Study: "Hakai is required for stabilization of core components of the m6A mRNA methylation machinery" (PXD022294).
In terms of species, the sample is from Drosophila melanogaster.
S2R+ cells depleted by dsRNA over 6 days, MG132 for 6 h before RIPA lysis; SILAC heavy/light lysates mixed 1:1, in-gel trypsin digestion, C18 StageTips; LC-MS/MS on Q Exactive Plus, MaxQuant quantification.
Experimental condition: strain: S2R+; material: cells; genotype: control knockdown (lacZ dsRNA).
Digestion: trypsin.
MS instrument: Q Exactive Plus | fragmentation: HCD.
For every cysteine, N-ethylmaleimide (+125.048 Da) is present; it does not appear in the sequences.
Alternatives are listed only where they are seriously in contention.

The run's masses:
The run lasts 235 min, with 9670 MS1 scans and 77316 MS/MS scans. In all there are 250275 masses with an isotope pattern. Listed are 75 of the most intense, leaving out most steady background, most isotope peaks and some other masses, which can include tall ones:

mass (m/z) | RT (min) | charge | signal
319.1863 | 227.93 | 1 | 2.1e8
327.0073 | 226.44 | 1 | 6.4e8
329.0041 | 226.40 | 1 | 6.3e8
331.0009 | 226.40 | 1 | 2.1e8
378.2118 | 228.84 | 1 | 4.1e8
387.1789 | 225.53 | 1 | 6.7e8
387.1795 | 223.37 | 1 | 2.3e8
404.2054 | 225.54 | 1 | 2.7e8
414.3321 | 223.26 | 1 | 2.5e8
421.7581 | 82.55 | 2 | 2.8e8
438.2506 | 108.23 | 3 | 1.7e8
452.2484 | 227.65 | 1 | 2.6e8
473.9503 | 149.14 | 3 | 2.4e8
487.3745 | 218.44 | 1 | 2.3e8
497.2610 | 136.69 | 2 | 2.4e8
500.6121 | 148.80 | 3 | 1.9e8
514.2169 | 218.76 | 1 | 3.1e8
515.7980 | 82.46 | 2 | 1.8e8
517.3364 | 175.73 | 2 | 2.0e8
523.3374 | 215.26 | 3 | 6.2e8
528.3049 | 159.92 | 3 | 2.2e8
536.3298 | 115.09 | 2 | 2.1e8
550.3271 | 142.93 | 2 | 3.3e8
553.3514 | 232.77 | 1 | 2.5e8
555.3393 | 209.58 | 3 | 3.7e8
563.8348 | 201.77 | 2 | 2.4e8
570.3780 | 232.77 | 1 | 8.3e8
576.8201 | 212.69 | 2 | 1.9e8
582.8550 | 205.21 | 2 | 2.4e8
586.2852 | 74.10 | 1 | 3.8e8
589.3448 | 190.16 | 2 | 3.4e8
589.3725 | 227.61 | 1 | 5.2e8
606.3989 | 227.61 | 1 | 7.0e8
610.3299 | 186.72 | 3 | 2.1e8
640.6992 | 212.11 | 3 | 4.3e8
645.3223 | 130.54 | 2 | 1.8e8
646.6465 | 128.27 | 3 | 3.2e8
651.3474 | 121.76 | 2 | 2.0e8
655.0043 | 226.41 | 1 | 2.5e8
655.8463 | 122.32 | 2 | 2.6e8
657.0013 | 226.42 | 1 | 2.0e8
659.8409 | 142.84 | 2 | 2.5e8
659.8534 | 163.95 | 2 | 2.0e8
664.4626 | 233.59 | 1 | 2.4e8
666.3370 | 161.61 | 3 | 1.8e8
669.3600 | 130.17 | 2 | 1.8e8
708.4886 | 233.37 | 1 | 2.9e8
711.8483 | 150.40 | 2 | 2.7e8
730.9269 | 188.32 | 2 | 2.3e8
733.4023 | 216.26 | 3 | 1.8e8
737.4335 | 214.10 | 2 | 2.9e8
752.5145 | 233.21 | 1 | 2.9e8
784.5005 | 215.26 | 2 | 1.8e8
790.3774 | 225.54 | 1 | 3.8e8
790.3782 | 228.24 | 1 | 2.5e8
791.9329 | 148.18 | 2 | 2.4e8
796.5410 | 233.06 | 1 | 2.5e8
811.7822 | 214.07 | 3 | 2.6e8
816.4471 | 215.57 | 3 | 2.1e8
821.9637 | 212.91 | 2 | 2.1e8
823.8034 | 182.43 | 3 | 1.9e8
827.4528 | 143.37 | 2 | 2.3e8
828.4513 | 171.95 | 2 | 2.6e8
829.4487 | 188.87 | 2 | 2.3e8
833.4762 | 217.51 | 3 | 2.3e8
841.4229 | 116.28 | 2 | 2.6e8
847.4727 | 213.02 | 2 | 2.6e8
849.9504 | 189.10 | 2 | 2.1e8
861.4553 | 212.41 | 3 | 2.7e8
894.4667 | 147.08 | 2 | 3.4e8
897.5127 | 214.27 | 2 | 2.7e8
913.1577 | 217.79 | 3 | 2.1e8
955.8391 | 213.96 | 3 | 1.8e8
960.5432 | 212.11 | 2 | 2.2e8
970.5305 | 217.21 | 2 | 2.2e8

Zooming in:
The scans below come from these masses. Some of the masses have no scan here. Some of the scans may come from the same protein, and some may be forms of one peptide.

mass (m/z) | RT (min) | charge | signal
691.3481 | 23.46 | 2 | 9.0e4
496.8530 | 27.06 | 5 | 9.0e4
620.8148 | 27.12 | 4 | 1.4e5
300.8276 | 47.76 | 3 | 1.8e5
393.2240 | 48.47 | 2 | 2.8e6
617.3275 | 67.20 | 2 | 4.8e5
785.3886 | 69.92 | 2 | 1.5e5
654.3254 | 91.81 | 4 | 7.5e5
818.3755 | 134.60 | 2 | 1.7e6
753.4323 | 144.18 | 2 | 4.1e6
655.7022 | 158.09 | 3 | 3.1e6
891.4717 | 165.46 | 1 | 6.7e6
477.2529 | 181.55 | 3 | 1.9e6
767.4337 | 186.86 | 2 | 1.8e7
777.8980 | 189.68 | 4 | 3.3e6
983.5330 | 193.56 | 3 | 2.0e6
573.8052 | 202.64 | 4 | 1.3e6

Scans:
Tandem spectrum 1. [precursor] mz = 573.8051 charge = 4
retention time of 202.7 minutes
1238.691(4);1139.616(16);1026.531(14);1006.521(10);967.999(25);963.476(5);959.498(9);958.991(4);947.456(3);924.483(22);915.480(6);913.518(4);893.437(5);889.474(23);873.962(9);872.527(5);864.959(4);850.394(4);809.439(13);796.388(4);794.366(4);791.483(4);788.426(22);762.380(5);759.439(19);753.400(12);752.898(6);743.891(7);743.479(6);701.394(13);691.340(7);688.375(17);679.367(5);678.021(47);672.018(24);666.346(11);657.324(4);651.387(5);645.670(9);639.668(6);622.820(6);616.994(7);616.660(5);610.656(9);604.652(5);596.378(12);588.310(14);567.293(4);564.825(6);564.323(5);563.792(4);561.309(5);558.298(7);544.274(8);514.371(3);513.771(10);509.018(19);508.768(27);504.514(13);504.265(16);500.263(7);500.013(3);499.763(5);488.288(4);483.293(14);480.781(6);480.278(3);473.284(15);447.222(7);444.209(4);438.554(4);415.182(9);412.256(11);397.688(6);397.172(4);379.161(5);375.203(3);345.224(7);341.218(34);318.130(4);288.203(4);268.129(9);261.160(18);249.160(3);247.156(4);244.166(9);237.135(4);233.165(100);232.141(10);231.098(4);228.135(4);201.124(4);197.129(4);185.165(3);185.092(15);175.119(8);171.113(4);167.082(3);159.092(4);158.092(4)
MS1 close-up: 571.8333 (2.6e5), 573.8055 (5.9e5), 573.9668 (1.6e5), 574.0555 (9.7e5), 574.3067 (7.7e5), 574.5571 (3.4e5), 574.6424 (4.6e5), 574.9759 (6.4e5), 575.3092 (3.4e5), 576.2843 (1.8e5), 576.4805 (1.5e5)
Fragment matches: 175.12 (y1 +R) | 232.14 (y2 +G) | 345.22 (y3 +I) | 473.28 (y4 +Q) | 588.31 (y5 +D) | 701.39 (y6 +L) | 889.47 (y8 +TS) | 1026.53 (y9 +H) | 513.77 (y9++) | 1139.62 (y10 +L) | 1238.69 (y11 +V) | 688.38 (y12++ +H) | 809.44 (y14++ +IE) | 873.96 (y15++ +E) | 924.48 (y16++ +T) | 616.66 (y16+++) | 968.00 (y17++ +S) | 645.67 (y17+++) | 678.02 (y18+++ +P) | 508.77 (y18++++) | 261.16 (b2 +FI) | 788.43 (b7) | 752.90 (b13++) | 158.09 (y1-NH3) | 561.31 (y10-H2O++) | 679.37 (y12-H2O++) | 864.96 (y15-H2O++) | 915.48 (y16-H2O++) | 958.99 (y17-H2O++) | 657.32 (b6-H2O) | 743.89 (b13-H2O++) | 233.17 (a2) | 167.08 (int(PS-H2O)) | 171.11 (int(IG)) | 185.09 (int(PS)) | 201.12 (int(SL)) | 231.10 (int(TE)) | 237.14 (int(HV)) | 318.13 (int(STE)) | 415.18 (int(PSTE)) | 444.21 (int(SLDQ)) | 509.02 (y18++++ isotope) | 616.99 (y16+++ isotope) | 959.50 (y17-H2O++ isotope)
Proposed peptide: FIPSTEIEHVLHTSLDQIGR
P(correct): 99%
Another precursor seems to contribute: SDQTALSFIYLAAPPK, charge 3, m/z 574.64; its peaks: 244.17 (y2) | 341.22 (y3) | 412.26 (y4) | 483.29 (y5) | 596.38 (y6) | 759.44 (y7) | 850.39 (b8) | 872.53 (y8) | 963.48 (b9)

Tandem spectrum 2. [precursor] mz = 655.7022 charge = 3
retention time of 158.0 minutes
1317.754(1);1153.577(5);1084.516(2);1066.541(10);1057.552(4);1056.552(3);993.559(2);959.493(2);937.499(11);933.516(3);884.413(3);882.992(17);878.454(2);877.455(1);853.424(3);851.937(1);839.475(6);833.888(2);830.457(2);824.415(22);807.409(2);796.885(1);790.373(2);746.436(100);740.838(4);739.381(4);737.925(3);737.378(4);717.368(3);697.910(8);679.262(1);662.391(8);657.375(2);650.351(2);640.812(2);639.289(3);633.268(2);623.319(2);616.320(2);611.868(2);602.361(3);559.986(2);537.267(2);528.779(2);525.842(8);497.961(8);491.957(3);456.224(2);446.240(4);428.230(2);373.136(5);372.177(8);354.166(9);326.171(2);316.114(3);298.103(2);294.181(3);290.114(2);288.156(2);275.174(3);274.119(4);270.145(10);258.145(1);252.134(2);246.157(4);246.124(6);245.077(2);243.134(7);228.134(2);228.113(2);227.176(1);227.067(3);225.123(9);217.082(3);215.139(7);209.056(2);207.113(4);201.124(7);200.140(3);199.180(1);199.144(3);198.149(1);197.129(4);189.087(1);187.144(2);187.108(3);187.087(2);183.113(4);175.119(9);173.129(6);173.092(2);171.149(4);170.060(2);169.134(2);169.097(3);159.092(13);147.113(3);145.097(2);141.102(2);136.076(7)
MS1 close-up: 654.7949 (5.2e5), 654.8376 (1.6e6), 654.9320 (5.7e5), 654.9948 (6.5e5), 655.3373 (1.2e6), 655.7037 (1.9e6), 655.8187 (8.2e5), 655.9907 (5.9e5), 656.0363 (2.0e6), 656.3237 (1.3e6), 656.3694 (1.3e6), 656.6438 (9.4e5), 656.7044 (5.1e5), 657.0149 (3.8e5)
Fragment matches: 175.12 (y1 +R) | 525.84 (y9++) | 611.87 (y11++ +GD) | 662.39 (y12++ +T) | 697.91 (y13++ +A) | 746.44 (y14++ +P) | 839.48 (y15++ +W) | 559.99 (y15+++) | 882.99 (y16++ +S) | 933.52 (y17++ +T) | 201.12 (b2 +VT) | 288.16 (b3 +S) | 737.93 (y14-NH3++) | 183.11 (b2-H2O) | 270.15 (b3-H2O) | 456.22 (b4-H2O) | 173.13 (a2) | 141.10 (int(PA-CO)) | 145.10 (int(AT-CO)) | 169.10 (int(PA)) | 169.13 (int(PV-CO)) | 173.09 (int(AT)) | 187.14 (int(TL-CO)) | 189.09 (int(TS)) | 197.13 (int(PV)) | 215.14 (int(TL)) | 246.12 (int(SW-CO)) | 274.12 (int(SW)) | 159.09 (imm(W))
Proposed peptide: VTSWPATGDVTLRPLPVR
P(correct): 99%

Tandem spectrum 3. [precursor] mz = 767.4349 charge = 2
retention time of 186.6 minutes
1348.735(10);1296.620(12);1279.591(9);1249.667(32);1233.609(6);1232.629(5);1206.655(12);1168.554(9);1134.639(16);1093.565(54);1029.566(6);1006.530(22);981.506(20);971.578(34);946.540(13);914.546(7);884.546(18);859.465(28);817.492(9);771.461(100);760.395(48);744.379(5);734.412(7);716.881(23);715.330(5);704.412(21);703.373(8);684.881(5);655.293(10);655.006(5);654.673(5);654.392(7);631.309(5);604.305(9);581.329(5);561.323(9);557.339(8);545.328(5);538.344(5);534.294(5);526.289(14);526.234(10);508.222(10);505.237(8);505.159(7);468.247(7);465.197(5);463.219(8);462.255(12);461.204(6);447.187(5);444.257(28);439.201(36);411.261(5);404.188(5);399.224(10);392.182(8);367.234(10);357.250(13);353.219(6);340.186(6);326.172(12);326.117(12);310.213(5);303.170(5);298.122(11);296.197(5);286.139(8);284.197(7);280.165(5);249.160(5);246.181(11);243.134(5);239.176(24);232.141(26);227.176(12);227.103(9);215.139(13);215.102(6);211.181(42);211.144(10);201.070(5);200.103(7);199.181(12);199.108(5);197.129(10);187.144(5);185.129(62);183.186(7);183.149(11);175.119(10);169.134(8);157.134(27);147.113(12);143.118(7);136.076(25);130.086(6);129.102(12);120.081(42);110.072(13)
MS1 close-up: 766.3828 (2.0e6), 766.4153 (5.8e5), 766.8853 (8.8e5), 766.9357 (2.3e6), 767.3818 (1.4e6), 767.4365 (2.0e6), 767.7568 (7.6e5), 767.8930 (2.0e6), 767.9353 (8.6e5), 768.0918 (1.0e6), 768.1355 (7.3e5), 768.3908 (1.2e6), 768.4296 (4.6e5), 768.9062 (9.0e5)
Fragment matches: no assignments
Proposed peptide: unknown

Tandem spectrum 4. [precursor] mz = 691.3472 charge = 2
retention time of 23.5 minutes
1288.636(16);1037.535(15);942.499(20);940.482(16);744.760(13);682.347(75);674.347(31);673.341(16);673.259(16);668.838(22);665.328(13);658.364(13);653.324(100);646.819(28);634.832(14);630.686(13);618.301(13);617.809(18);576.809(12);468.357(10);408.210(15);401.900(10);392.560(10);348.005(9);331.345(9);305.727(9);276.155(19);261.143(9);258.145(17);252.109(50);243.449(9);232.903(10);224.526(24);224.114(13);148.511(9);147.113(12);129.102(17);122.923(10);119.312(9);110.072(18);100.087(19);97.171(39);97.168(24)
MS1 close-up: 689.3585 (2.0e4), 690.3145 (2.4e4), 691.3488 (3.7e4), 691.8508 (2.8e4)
Fragment matches: no assignments
Proposed peptide: no reliable match

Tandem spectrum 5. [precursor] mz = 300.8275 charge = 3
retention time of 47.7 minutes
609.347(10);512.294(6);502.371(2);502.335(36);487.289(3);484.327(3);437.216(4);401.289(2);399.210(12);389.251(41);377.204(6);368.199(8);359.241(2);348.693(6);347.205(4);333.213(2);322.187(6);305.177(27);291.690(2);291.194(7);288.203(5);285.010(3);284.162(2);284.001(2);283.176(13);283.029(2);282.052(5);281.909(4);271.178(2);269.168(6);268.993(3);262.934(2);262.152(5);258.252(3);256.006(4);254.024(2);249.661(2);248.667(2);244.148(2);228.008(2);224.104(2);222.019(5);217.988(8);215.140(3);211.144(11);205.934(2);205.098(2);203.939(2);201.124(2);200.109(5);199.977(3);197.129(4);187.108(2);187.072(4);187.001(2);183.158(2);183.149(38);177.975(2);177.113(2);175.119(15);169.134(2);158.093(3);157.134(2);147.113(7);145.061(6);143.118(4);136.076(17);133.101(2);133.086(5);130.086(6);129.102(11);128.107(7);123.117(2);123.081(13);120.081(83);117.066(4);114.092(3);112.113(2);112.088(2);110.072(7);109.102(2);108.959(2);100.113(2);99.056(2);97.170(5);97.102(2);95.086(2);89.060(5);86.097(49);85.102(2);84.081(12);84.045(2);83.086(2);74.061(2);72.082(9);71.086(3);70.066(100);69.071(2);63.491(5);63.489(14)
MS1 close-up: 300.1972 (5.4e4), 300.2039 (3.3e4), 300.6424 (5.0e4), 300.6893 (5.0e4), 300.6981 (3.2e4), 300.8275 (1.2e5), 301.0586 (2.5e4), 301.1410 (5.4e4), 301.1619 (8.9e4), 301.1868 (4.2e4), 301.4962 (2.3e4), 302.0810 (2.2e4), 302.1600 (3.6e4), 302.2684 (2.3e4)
Fragment matches: 175.12 (y1 +R) | 262.15 (y2 +S) | 399.21 (y3 +H) | 200.11 (y3++) | 512.29 (y4 +L) | 609.35 (y5 +P) | 305.18 (y5++) | 348.69 (y6++ +S) | 377.20 (y7++ +G) | 205.10 (b2 +FG) | 158.09 (y1-NH3) | 368.20 (y7-H2O++) | 117.07 (int(GS-CO)) | 145.06 (int(GS)) | 183.15 (int(PL-CO)) | 211.14 (int(PL)) | 70.07 (imm(P)) | 86.10 (imm(L/I)) | 110.07 (imm(H)) | 112.09 (imm(R-NH3)) | 120.08 (imm(F))
Proposed peptide: FGSPLHSR
P(correct): 99%

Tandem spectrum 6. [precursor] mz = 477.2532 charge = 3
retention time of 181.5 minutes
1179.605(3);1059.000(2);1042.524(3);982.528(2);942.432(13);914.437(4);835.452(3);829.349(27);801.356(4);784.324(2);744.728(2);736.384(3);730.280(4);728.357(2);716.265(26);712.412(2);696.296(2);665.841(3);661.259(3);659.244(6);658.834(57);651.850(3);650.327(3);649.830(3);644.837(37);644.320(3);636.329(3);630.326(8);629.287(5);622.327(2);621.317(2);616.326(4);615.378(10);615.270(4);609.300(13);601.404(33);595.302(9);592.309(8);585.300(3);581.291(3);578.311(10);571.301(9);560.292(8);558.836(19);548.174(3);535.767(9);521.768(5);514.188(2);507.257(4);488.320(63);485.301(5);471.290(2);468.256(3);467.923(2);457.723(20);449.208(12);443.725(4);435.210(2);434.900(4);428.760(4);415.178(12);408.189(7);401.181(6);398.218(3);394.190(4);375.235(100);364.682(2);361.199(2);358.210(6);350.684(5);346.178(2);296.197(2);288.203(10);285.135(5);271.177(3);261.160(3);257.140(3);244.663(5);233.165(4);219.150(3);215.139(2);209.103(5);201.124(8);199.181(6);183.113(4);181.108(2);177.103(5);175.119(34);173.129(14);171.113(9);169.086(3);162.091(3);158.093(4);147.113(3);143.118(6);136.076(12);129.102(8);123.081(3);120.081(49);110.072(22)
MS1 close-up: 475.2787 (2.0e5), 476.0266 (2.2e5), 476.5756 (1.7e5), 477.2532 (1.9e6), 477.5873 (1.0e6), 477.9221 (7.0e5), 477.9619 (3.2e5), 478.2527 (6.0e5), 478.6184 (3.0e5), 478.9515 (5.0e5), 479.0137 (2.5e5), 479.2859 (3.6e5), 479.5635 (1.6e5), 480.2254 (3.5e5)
Fragment matches: no assignments
Proposed peptide: unknown

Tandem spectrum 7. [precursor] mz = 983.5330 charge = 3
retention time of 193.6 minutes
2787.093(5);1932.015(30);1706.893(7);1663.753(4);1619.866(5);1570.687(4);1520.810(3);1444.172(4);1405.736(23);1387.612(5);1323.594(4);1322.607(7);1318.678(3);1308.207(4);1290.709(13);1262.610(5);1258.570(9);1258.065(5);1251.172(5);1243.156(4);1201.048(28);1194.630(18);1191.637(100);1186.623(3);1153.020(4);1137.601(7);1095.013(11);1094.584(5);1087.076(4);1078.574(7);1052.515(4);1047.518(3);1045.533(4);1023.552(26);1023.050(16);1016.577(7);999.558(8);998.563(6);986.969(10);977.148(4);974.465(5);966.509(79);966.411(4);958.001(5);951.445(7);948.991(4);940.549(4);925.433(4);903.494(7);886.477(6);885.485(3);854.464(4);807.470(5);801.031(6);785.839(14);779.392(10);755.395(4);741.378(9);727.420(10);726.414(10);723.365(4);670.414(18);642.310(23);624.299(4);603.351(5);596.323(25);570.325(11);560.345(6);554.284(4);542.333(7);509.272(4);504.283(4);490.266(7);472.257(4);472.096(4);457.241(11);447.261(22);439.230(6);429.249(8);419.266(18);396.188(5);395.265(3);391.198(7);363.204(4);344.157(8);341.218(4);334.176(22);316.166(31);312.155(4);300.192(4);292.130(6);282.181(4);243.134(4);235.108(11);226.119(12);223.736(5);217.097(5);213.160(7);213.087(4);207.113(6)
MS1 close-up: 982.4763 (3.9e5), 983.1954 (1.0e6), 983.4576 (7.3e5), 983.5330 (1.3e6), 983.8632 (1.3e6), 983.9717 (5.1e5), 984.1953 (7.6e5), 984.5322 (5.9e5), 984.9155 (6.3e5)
Fragment matches: 670.41 (y6) | 807.47 (y7 +H) | 1023.55 (y9 +SE) | 1094.58 (y10 +A) | 1191.64 (y11 +P) | 596.32 (y11++) | 1290.71 (y12 +V) | 1405.74 (y13 +D) | 1619.87 (y15 +TI) | 1706.89 (y16 +S) | 1932.02 (y18 +PQ) | 966.51 (y18++) | 1023.05 (y19++ +I) | 1087.08 (y20++ +Q) | 1137.60 (y21++ +T) | 1194.63 (y22++ +N) | 1251.17 (y23++ +I) | 235.11 (b2 +FS) | 334.18 (b3 +V) | 447.26 (b4 +I) | 560.35 (b5 +I) | 903.49 (b8 +NTQ) | 1016.58 (b9 +I) | 958.00 (y18-NH3++) | 1078.57 (y20-NH3++) | 217.10 (b2-H2O) | 316.17 (b3-H2O) | 429.25 (b4-H2O) | 542.33 (b5-H2O) | 885.49 (b8-H2O) | 998.56 (b9-H2O) | 999.56 (b9-NH3) | 207.11 (a2) | 419.27 (a4) | 213.16 (int(VI)) | 226.12 (int(PQ)) | 243.13 (int(LE)) | 282.18 (int(PAL)) | 300.19 (int(SVI)) | 312.16 (int(DVP)) | 341.22 (int(IIN)) | 344.16 (int(NTQ)) | 395.27 (int(PALL)) | 457.24 (int(INTQ)) | 642.31 (int(PQSTID))
Proposed peptide: FSVIINTQIPQSTIDVPASEHPALLEK selected as M+1
P(correct): 99%

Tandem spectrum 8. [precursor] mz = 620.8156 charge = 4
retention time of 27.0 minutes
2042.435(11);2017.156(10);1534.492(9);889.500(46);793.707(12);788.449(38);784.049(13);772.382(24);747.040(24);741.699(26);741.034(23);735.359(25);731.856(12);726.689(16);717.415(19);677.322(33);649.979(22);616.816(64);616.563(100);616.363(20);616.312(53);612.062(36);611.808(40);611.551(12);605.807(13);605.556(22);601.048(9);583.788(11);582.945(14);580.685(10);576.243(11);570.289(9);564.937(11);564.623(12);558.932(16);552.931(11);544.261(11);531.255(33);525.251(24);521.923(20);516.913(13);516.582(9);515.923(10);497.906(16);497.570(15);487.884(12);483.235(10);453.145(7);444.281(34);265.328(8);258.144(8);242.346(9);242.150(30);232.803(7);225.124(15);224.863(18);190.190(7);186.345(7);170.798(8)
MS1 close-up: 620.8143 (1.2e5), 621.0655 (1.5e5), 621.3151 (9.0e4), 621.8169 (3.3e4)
Fragment matches: 444.28 (y4) | 616.36 (y6 +TA) | 717.42 (y7 +T) | 788.45 (y8 +A) | 889.50 (y9 +T) | 570.29 (y16+++) | 747.04 (y20+++) | 242.15 (b2 +LQ) | 772.38 (b6) | 677.32 (b11++) | 497.57 (b12+++ +H) | 531.26 (b13+++ +T) | 564.94 (b14+++ +T) | 225.12 (b2-NH3) | 616.31 (precursor-H2O++++) | 616.56 (precursor-NH3++++) | 497.91 (b12+++ isotope) | 616.82 (precursor-NH3++++ isotope)
Proposed peptide: LQQQHHHNTTQHTTATTAPSLK
P(correct): 90%

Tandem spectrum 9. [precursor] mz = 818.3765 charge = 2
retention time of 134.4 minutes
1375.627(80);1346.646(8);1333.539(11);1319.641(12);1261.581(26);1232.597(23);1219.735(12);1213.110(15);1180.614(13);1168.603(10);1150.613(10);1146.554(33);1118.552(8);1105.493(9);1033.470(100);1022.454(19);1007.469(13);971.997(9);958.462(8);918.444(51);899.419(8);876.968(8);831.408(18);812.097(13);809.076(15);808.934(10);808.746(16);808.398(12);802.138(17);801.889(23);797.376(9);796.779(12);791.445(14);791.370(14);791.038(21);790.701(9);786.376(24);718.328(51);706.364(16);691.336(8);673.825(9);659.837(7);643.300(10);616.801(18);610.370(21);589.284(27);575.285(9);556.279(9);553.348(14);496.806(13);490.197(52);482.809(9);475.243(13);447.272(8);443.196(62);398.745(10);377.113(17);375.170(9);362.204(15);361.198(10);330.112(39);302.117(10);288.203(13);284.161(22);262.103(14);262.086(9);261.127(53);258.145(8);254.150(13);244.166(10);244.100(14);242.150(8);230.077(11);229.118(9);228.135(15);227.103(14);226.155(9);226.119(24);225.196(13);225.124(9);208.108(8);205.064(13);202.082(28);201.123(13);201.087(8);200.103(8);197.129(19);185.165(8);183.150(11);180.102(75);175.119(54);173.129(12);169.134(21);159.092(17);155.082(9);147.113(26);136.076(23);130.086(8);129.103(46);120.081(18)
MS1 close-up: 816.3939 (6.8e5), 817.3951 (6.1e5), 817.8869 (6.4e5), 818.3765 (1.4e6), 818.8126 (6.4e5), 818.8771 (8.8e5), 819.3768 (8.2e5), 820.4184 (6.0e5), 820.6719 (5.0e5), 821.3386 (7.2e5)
Fragment matches: 175.12 (y1 +R) | 361.20 (y2 +W) | 475.24 (y3 +N) | 589.28 (y4 +N) | 718.33 (y5 +E) | 831.41 (y6 +I) | 918.44 (y7 +S) | 1033.47 (y8 +D) | 1146.55 (y9 +I) | 1261.58 (y10 +D) | 1375.63 (y11 +N) | 261.13 (b2 +IM[Oxidation]) | 375.17 (b3 +N) | 490.20 (b4 +D) | 197.13 (b2-CH4SO) | 786.38 (precursor-CH4SO++) | 377.11 (int(M[Oxidation]ND)) | 159.09 (imm(W))
Proposed peptide: IM[Oxidation]NDIDSIENNWR
P(correct): 99%

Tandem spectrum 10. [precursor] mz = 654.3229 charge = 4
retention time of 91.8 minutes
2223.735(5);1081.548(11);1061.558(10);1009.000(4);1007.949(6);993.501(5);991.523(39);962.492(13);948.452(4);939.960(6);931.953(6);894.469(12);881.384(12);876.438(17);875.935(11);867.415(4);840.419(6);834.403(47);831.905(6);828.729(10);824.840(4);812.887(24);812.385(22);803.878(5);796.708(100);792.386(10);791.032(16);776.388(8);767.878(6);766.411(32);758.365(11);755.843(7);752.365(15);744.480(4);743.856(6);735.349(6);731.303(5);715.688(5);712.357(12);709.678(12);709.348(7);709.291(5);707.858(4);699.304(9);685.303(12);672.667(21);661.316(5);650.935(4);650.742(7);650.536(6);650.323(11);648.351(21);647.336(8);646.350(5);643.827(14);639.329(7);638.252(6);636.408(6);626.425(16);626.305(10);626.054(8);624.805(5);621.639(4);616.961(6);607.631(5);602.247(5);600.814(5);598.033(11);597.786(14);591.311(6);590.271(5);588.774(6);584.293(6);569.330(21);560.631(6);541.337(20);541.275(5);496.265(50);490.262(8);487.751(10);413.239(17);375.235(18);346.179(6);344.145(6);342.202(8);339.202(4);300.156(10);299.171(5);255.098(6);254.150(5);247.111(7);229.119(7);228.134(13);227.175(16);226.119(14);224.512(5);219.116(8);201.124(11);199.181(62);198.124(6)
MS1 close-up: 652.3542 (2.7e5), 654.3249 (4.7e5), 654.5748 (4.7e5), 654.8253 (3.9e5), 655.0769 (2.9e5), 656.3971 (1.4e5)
Fragment matches: 375.24 (y3 +LSR) | 490.26 (y4 +D) | 766.41 (y6 +LY) | 894.47 (y7 +Q) | 991.52 (y8 +P) | 496.27 (y8++) | 643.83 (y11++ +SAH) | 712.36 (y12++ +H) | 776.39 (y13++ +Q) | 840.42 (y14++ +Q) | 875.94 (y15++ +A) | 584.29 (y15+++) | 939.96 (y16++ +Q) | 672.67 (y17+++ +H) | 758.37 (y19+++ +EQ) | 796.71 (y20+++ +D) | 597.79 (y20++++) | 834.40 (y21+++ +L) | 626.05 (y21++++) | 227.18 (b2 +LL) | 342.20 (b3 +D) | 743.86 (b13++) | 812.39 (b14++ +H) | 616.96 (b16+++ +PQ) | 487.75 (y8-NH3++) | 591.31 (y10-H2O++) | 767.88 (y13-NH3++) | 831.91 (y14-NH3++) | 867.42 (y15-NH3++) | 735.35 (b13-NH3++) | 803.88 (b14-NH3++) | 199.18 (a2) | 198.12 (int(PQ-CO)) | 201.12 (int(LS)) | 226.12 (int(PQ)) | 229.12 (int(LD)) | 339.20 (int(PQL)) | 598.03 (y20++++ isotope) | 626.31 (y21++++ isotope) | 812.89 (b14++ isotope) | 876.44 (y15++ isotope)
Proposed peptide: LLDEQHQAQQHSAHPQLYDLSR
P(correct): 99%

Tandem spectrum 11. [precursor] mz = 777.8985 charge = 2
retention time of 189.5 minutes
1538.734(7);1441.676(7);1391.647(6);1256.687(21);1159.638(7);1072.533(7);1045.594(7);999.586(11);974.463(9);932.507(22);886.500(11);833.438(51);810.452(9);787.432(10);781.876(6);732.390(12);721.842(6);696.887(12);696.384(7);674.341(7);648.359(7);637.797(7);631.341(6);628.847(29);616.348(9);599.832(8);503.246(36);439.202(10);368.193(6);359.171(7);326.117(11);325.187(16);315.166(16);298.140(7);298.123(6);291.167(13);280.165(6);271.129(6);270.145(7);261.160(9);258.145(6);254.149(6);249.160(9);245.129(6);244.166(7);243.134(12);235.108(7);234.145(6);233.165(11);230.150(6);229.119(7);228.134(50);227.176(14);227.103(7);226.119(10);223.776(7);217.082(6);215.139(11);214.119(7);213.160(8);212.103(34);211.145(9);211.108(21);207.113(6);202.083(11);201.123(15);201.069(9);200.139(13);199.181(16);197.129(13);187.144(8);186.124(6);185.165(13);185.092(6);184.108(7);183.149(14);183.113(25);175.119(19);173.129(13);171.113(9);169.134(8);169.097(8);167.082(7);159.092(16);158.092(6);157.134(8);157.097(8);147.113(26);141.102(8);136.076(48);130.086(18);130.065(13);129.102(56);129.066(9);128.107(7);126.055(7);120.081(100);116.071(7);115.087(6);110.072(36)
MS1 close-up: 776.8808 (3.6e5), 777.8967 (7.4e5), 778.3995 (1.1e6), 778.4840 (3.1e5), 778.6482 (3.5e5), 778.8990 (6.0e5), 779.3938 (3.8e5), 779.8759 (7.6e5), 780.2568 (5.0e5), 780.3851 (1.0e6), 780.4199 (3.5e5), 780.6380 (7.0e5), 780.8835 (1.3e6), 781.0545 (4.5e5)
Fragment matches: no assignments
Proposed peptide: not identified

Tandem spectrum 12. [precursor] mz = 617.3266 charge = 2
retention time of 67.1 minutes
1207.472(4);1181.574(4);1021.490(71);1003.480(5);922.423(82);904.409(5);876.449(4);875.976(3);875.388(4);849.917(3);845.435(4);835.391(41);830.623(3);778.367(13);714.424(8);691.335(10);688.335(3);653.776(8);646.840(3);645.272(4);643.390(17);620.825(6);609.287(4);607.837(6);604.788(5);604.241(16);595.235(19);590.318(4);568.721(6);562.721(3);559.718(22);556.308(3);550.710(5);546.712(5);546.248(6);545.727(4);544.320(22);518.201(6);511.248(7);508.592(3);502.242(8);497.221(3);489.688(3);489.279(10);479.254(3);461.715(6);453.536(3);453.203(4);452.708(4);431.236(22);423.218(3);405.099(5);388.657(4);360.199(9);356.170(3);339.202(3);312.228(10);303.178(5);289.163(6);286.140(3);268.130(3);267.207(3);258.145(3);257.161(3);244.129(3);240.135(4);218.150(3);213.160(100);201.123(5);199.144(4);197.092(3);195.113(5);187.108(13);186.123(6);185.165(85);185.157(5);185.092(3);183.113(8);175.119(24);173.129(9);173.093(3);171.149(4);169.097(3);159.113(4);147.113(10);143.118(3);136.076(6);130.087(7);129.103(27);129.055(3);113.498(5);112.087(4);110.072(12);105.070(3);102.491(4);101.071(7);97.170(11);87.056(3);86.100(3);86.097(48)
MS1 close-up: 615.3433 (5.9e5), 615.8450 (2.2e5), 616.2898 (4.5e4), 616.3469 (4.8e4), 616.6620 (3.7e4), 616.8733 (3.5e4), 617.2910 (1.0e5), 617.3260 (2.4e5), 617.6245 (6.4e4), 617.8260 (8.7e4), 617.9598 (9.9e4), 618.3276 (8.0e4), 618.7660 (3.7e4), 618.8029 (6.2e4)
Fragment matches: 175.12 (y1 +R) | 489.28 (y4 +NSI) | 691.34 (y6 +SD) | 778.37 (y7 +S) | 835.39 (y8 +G) | 922.42 (y9 +S) | 461.72 (y9++) | 1021.49 (y10 +V) | 511.25 (y10++) | 213.16 (b2 +LV) | 312.23 (b3 +V) | 904.41 (y9-H2O) | 452.71 (y9-H2O++) | 453.20 (y9-NH3++) | 1003.48 (y10-H2O) | 502.24 (y10-H2O++) | 185.17 (a2) | 159.11 (int(VS-CO)) | 169.10 (int(VS-H2O)) | 171.15 (int(VV-CO)) | 173.13 (int(SI-CO)) | 183.11 (int(SI-H2O)) | 187.11 (int(VS)) | 199.14 (int(VV)) | 201.12 (int(SI)) | 244.13 (int(VSG)) | 86.10 (imm(L/I)) | 87.06 (imm(N)) | 112.09 (imm(R-NH3))
Proposed peptide: LVVSGSSDNSIR
P(correct): 99%

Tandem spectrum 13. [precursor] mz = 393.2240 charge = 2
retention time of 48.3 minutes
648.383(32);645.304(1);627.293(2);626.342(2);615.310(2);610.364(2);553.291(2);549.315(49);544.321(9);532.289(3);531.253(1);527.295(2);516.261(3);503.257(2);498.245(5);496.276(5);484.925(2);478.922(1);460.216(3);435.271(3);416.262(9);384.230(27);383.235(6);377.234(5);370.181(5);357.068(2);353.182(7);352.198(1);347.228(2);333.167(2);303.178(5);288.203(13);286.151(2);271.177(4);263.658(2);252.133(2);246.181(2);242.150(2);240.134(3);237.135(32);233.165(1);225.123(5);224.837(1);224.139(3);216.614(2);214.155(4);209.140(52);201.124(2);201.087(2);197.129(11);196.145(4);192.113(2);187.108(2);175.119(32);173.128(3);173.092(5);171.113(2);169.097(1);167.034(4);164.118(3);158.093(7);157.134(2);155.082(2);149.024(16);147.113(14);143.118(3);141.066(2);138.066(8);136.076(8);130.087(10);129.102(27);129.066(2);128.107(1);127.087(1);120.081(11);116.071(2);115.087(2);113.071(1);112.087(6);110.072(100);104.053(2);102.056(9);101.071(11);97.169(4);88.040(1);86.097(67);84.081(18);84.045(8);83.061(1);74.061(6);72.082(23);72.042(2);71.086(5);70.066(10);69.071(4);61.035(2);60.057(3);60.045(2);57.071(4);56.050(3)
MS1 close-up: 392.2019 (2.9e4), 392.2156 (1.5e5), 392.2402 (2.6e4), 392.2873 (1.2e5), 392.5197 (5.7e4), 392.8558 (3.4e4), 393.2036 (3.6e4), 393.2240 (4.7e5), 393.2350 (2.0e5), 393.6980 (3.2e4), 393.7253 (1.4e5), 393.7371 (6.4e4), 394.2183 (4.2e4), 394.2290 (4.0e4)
Fragment matches: no assignments
Proposed peptide: unassigned

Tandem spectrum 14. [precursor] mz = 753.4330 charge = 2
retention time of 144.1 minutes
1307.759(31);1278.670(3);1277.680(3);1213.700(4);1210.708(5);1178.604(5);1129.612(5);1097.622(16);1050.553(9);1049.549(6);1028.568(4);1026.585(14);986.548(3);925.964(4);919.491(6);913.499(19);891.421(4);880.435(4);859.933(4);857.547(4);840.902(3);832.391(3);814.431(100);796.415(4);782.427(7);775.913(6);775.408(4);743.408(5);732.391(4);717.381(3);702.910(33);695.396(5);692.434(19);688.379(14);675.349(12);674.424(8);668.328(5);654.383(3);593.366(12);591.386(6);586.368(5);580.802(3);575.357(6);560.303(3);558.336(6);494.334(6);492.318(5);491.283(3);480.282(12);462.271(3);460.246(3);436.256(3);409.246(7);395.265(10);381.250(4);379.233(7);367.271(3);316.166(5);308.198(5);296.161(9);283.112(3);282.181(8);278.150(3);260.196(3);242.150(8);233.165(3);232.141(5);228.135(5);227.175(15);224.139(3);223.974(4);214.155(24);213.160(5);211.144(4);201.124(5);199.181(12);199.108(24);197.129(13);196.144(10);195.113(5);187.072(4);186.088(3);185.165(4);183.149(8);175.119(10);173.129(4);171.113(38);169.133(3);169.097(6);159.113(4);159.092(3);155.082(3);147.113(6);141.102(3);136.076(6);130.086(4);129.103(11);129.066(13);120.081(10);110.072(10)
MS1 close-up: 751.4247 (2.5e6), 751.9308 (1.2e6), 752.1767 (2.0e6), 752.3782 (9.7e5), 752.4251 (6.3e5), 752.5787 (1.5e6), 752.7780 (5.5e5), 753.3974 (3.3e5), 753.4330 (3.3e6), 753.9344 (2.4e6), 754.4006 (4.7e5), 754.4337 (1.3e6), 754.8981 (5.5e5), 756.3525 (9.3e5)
Fragment matches: 147.11 (y1 +K) | 491.28 (y5) | 717.38 (y7 +PE) | 814.43 (y8 +P) | 913.50 (y9 +V) | 1026.59 (y10 +L) | 1097.62 (y11 +A) | 1210.71 (y12 +L) | 1307.76 (y13 +P) | 654.38 (y13++) | 702.91 (y14++ +P) | 199.11 (b2 +TP) | 296.16 (b3 +P) | 409.25 (b4 +L) | 480.28 (b5 +A) | 593.37 (b6 +L) | 692.43 (b7 +V) | 129.10 (y1-H2O) | 130.09 (y1-NH3) | 796.42 (y8-H2O) | 278.15 (b3-H2O) | 462.27 (b5-H2O) | 575.36 (b6-H2O) | 674.42 (b7-H2O) | 171.11 (a2) | 381.25 (a4) | 169.13 (int(VP-CO)) | 183.15 (int(PL-CO)) | 185.17 (int(LV-CO)) | 195.11 (int(PP)) | 197.13 (int(VP)) | 211.14 (int(PL)) | 213.16 (int(LV)) | 282.18 (int(PLA)) | 308.20 (int(PPL)) | 379.23 (int(PPLA)) | 395.27 (int(PLAL)) | 492.32 (int(PPLAL)) | 494.33 (int(PLALV)) | 591.39 (int(PPLALV))
Proposed peptide: TPPLALVPPEASSVK
P(correct): 99%

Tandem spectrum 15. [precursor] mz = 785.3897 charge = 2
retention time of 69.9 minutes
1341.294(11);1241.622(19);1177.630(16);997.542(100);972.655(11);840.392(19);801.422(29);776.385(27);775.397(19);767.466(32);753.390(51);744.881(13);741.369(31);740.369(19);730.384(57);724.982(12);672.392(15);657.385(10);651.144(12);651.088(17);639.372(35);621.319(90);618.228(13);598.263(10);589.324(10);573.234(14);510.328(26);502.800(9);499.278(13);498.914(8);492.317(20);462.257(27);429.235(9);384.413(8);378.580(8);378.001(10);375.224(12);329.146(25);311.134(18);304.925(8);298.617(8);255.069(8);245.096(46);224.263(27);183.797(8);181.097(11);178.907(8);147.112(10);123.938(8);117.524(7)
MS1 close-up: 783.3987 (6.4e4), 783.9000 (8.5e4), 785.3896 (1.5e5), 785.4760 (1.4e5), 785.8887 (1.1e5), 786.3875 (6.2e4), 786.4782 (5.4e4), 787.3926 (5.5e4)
Fragment matches: 730.38 (y7) | 801.42 (y8 +A) | 997.54 (y10 +PV) | 499.28 (y10++) | 1241.62 (y12 +PM[Oxidation]) | 621.32 (y12++) | 329.15 (b4) | 573.23 (b6 +PM[Oxidation]) | 840.39 (b9 +PVA) | 1177.63 (y12-CH4SO) | 589.32 (y12-CH4SO++) | 311.13 (b4-H2O) | 753.39 (precursor-CH4SO++) | 776.39 (precursor-H2O++)
Proposed peptide: SPGSPM[Oxidation]PVAPGVTNSR
P(correct): 75%

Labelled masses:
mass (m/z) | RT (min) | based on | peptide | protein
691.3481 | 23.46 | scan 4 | no label | -
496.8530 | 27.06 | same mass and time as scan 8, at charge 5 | LQQQHHHNTTQHTTATTAPSLK | Zasp52
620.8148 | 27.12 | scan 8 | LQQQHHHNTTQHTTATTAPSLK | Zasp52
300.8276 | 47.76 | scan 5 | FGSPLHSR | Zasp52
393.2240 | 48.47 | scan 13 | no label | -
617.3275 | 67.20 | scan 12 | LVVSGSSDNSIR | slmb
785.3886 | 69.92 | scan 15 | SPGSPM[Oxidation]PVAPGVTNSR (uncertain) | gce, if the peptide is right
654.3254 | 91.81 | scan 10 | LLDEQHQAQQHSAHPQLYDLSR | LIMK1
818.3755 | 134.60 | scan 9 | IM[Oxidation]NDIDSIENNWR | slmb
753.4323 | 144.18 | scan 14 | TPPLALVPPEASSVK | gce
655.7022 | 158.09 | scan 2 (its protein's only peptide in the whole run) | VTSWPATGDVTLRPLPVR | Ptp10D (rests on one peptide)
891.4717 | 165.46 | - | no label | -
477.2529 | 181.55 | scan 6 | no label | -
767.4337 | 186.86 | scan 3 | no label | -
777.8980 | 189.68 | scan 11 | no label | -
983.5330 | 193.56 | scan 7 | FSVIINTQIPQSTIDVPASEHPALLEK selected as M+1 | gce
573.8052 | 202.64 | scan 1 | FIPSTEIEHVLHTSLDQIGR | gce

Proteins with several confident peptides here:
- Scans 1, 7 and 14: 3 peptides of Germ cell-expressed bHLH-PAS, isoform C (gce, Q9VXW7). These scans cover residues 657-683, 762-776 and 858-877 of its 959 residues. Scan 15 may belong here too.
- Scans 5 and 8: 2 peptides of Isoform C of PDZ and LIM domain protein Zasp (Zasp52, A1ZA47-3). These scans cover residues 488-495 and 572-593 of its 1082 residues.
- Scans 9 and 12: 2 peptides of Supernumerary limbs, isoform B (slmb, A0A0B4KHK1). These scans cover residues 182-194 and 385-396 of its 597 residues.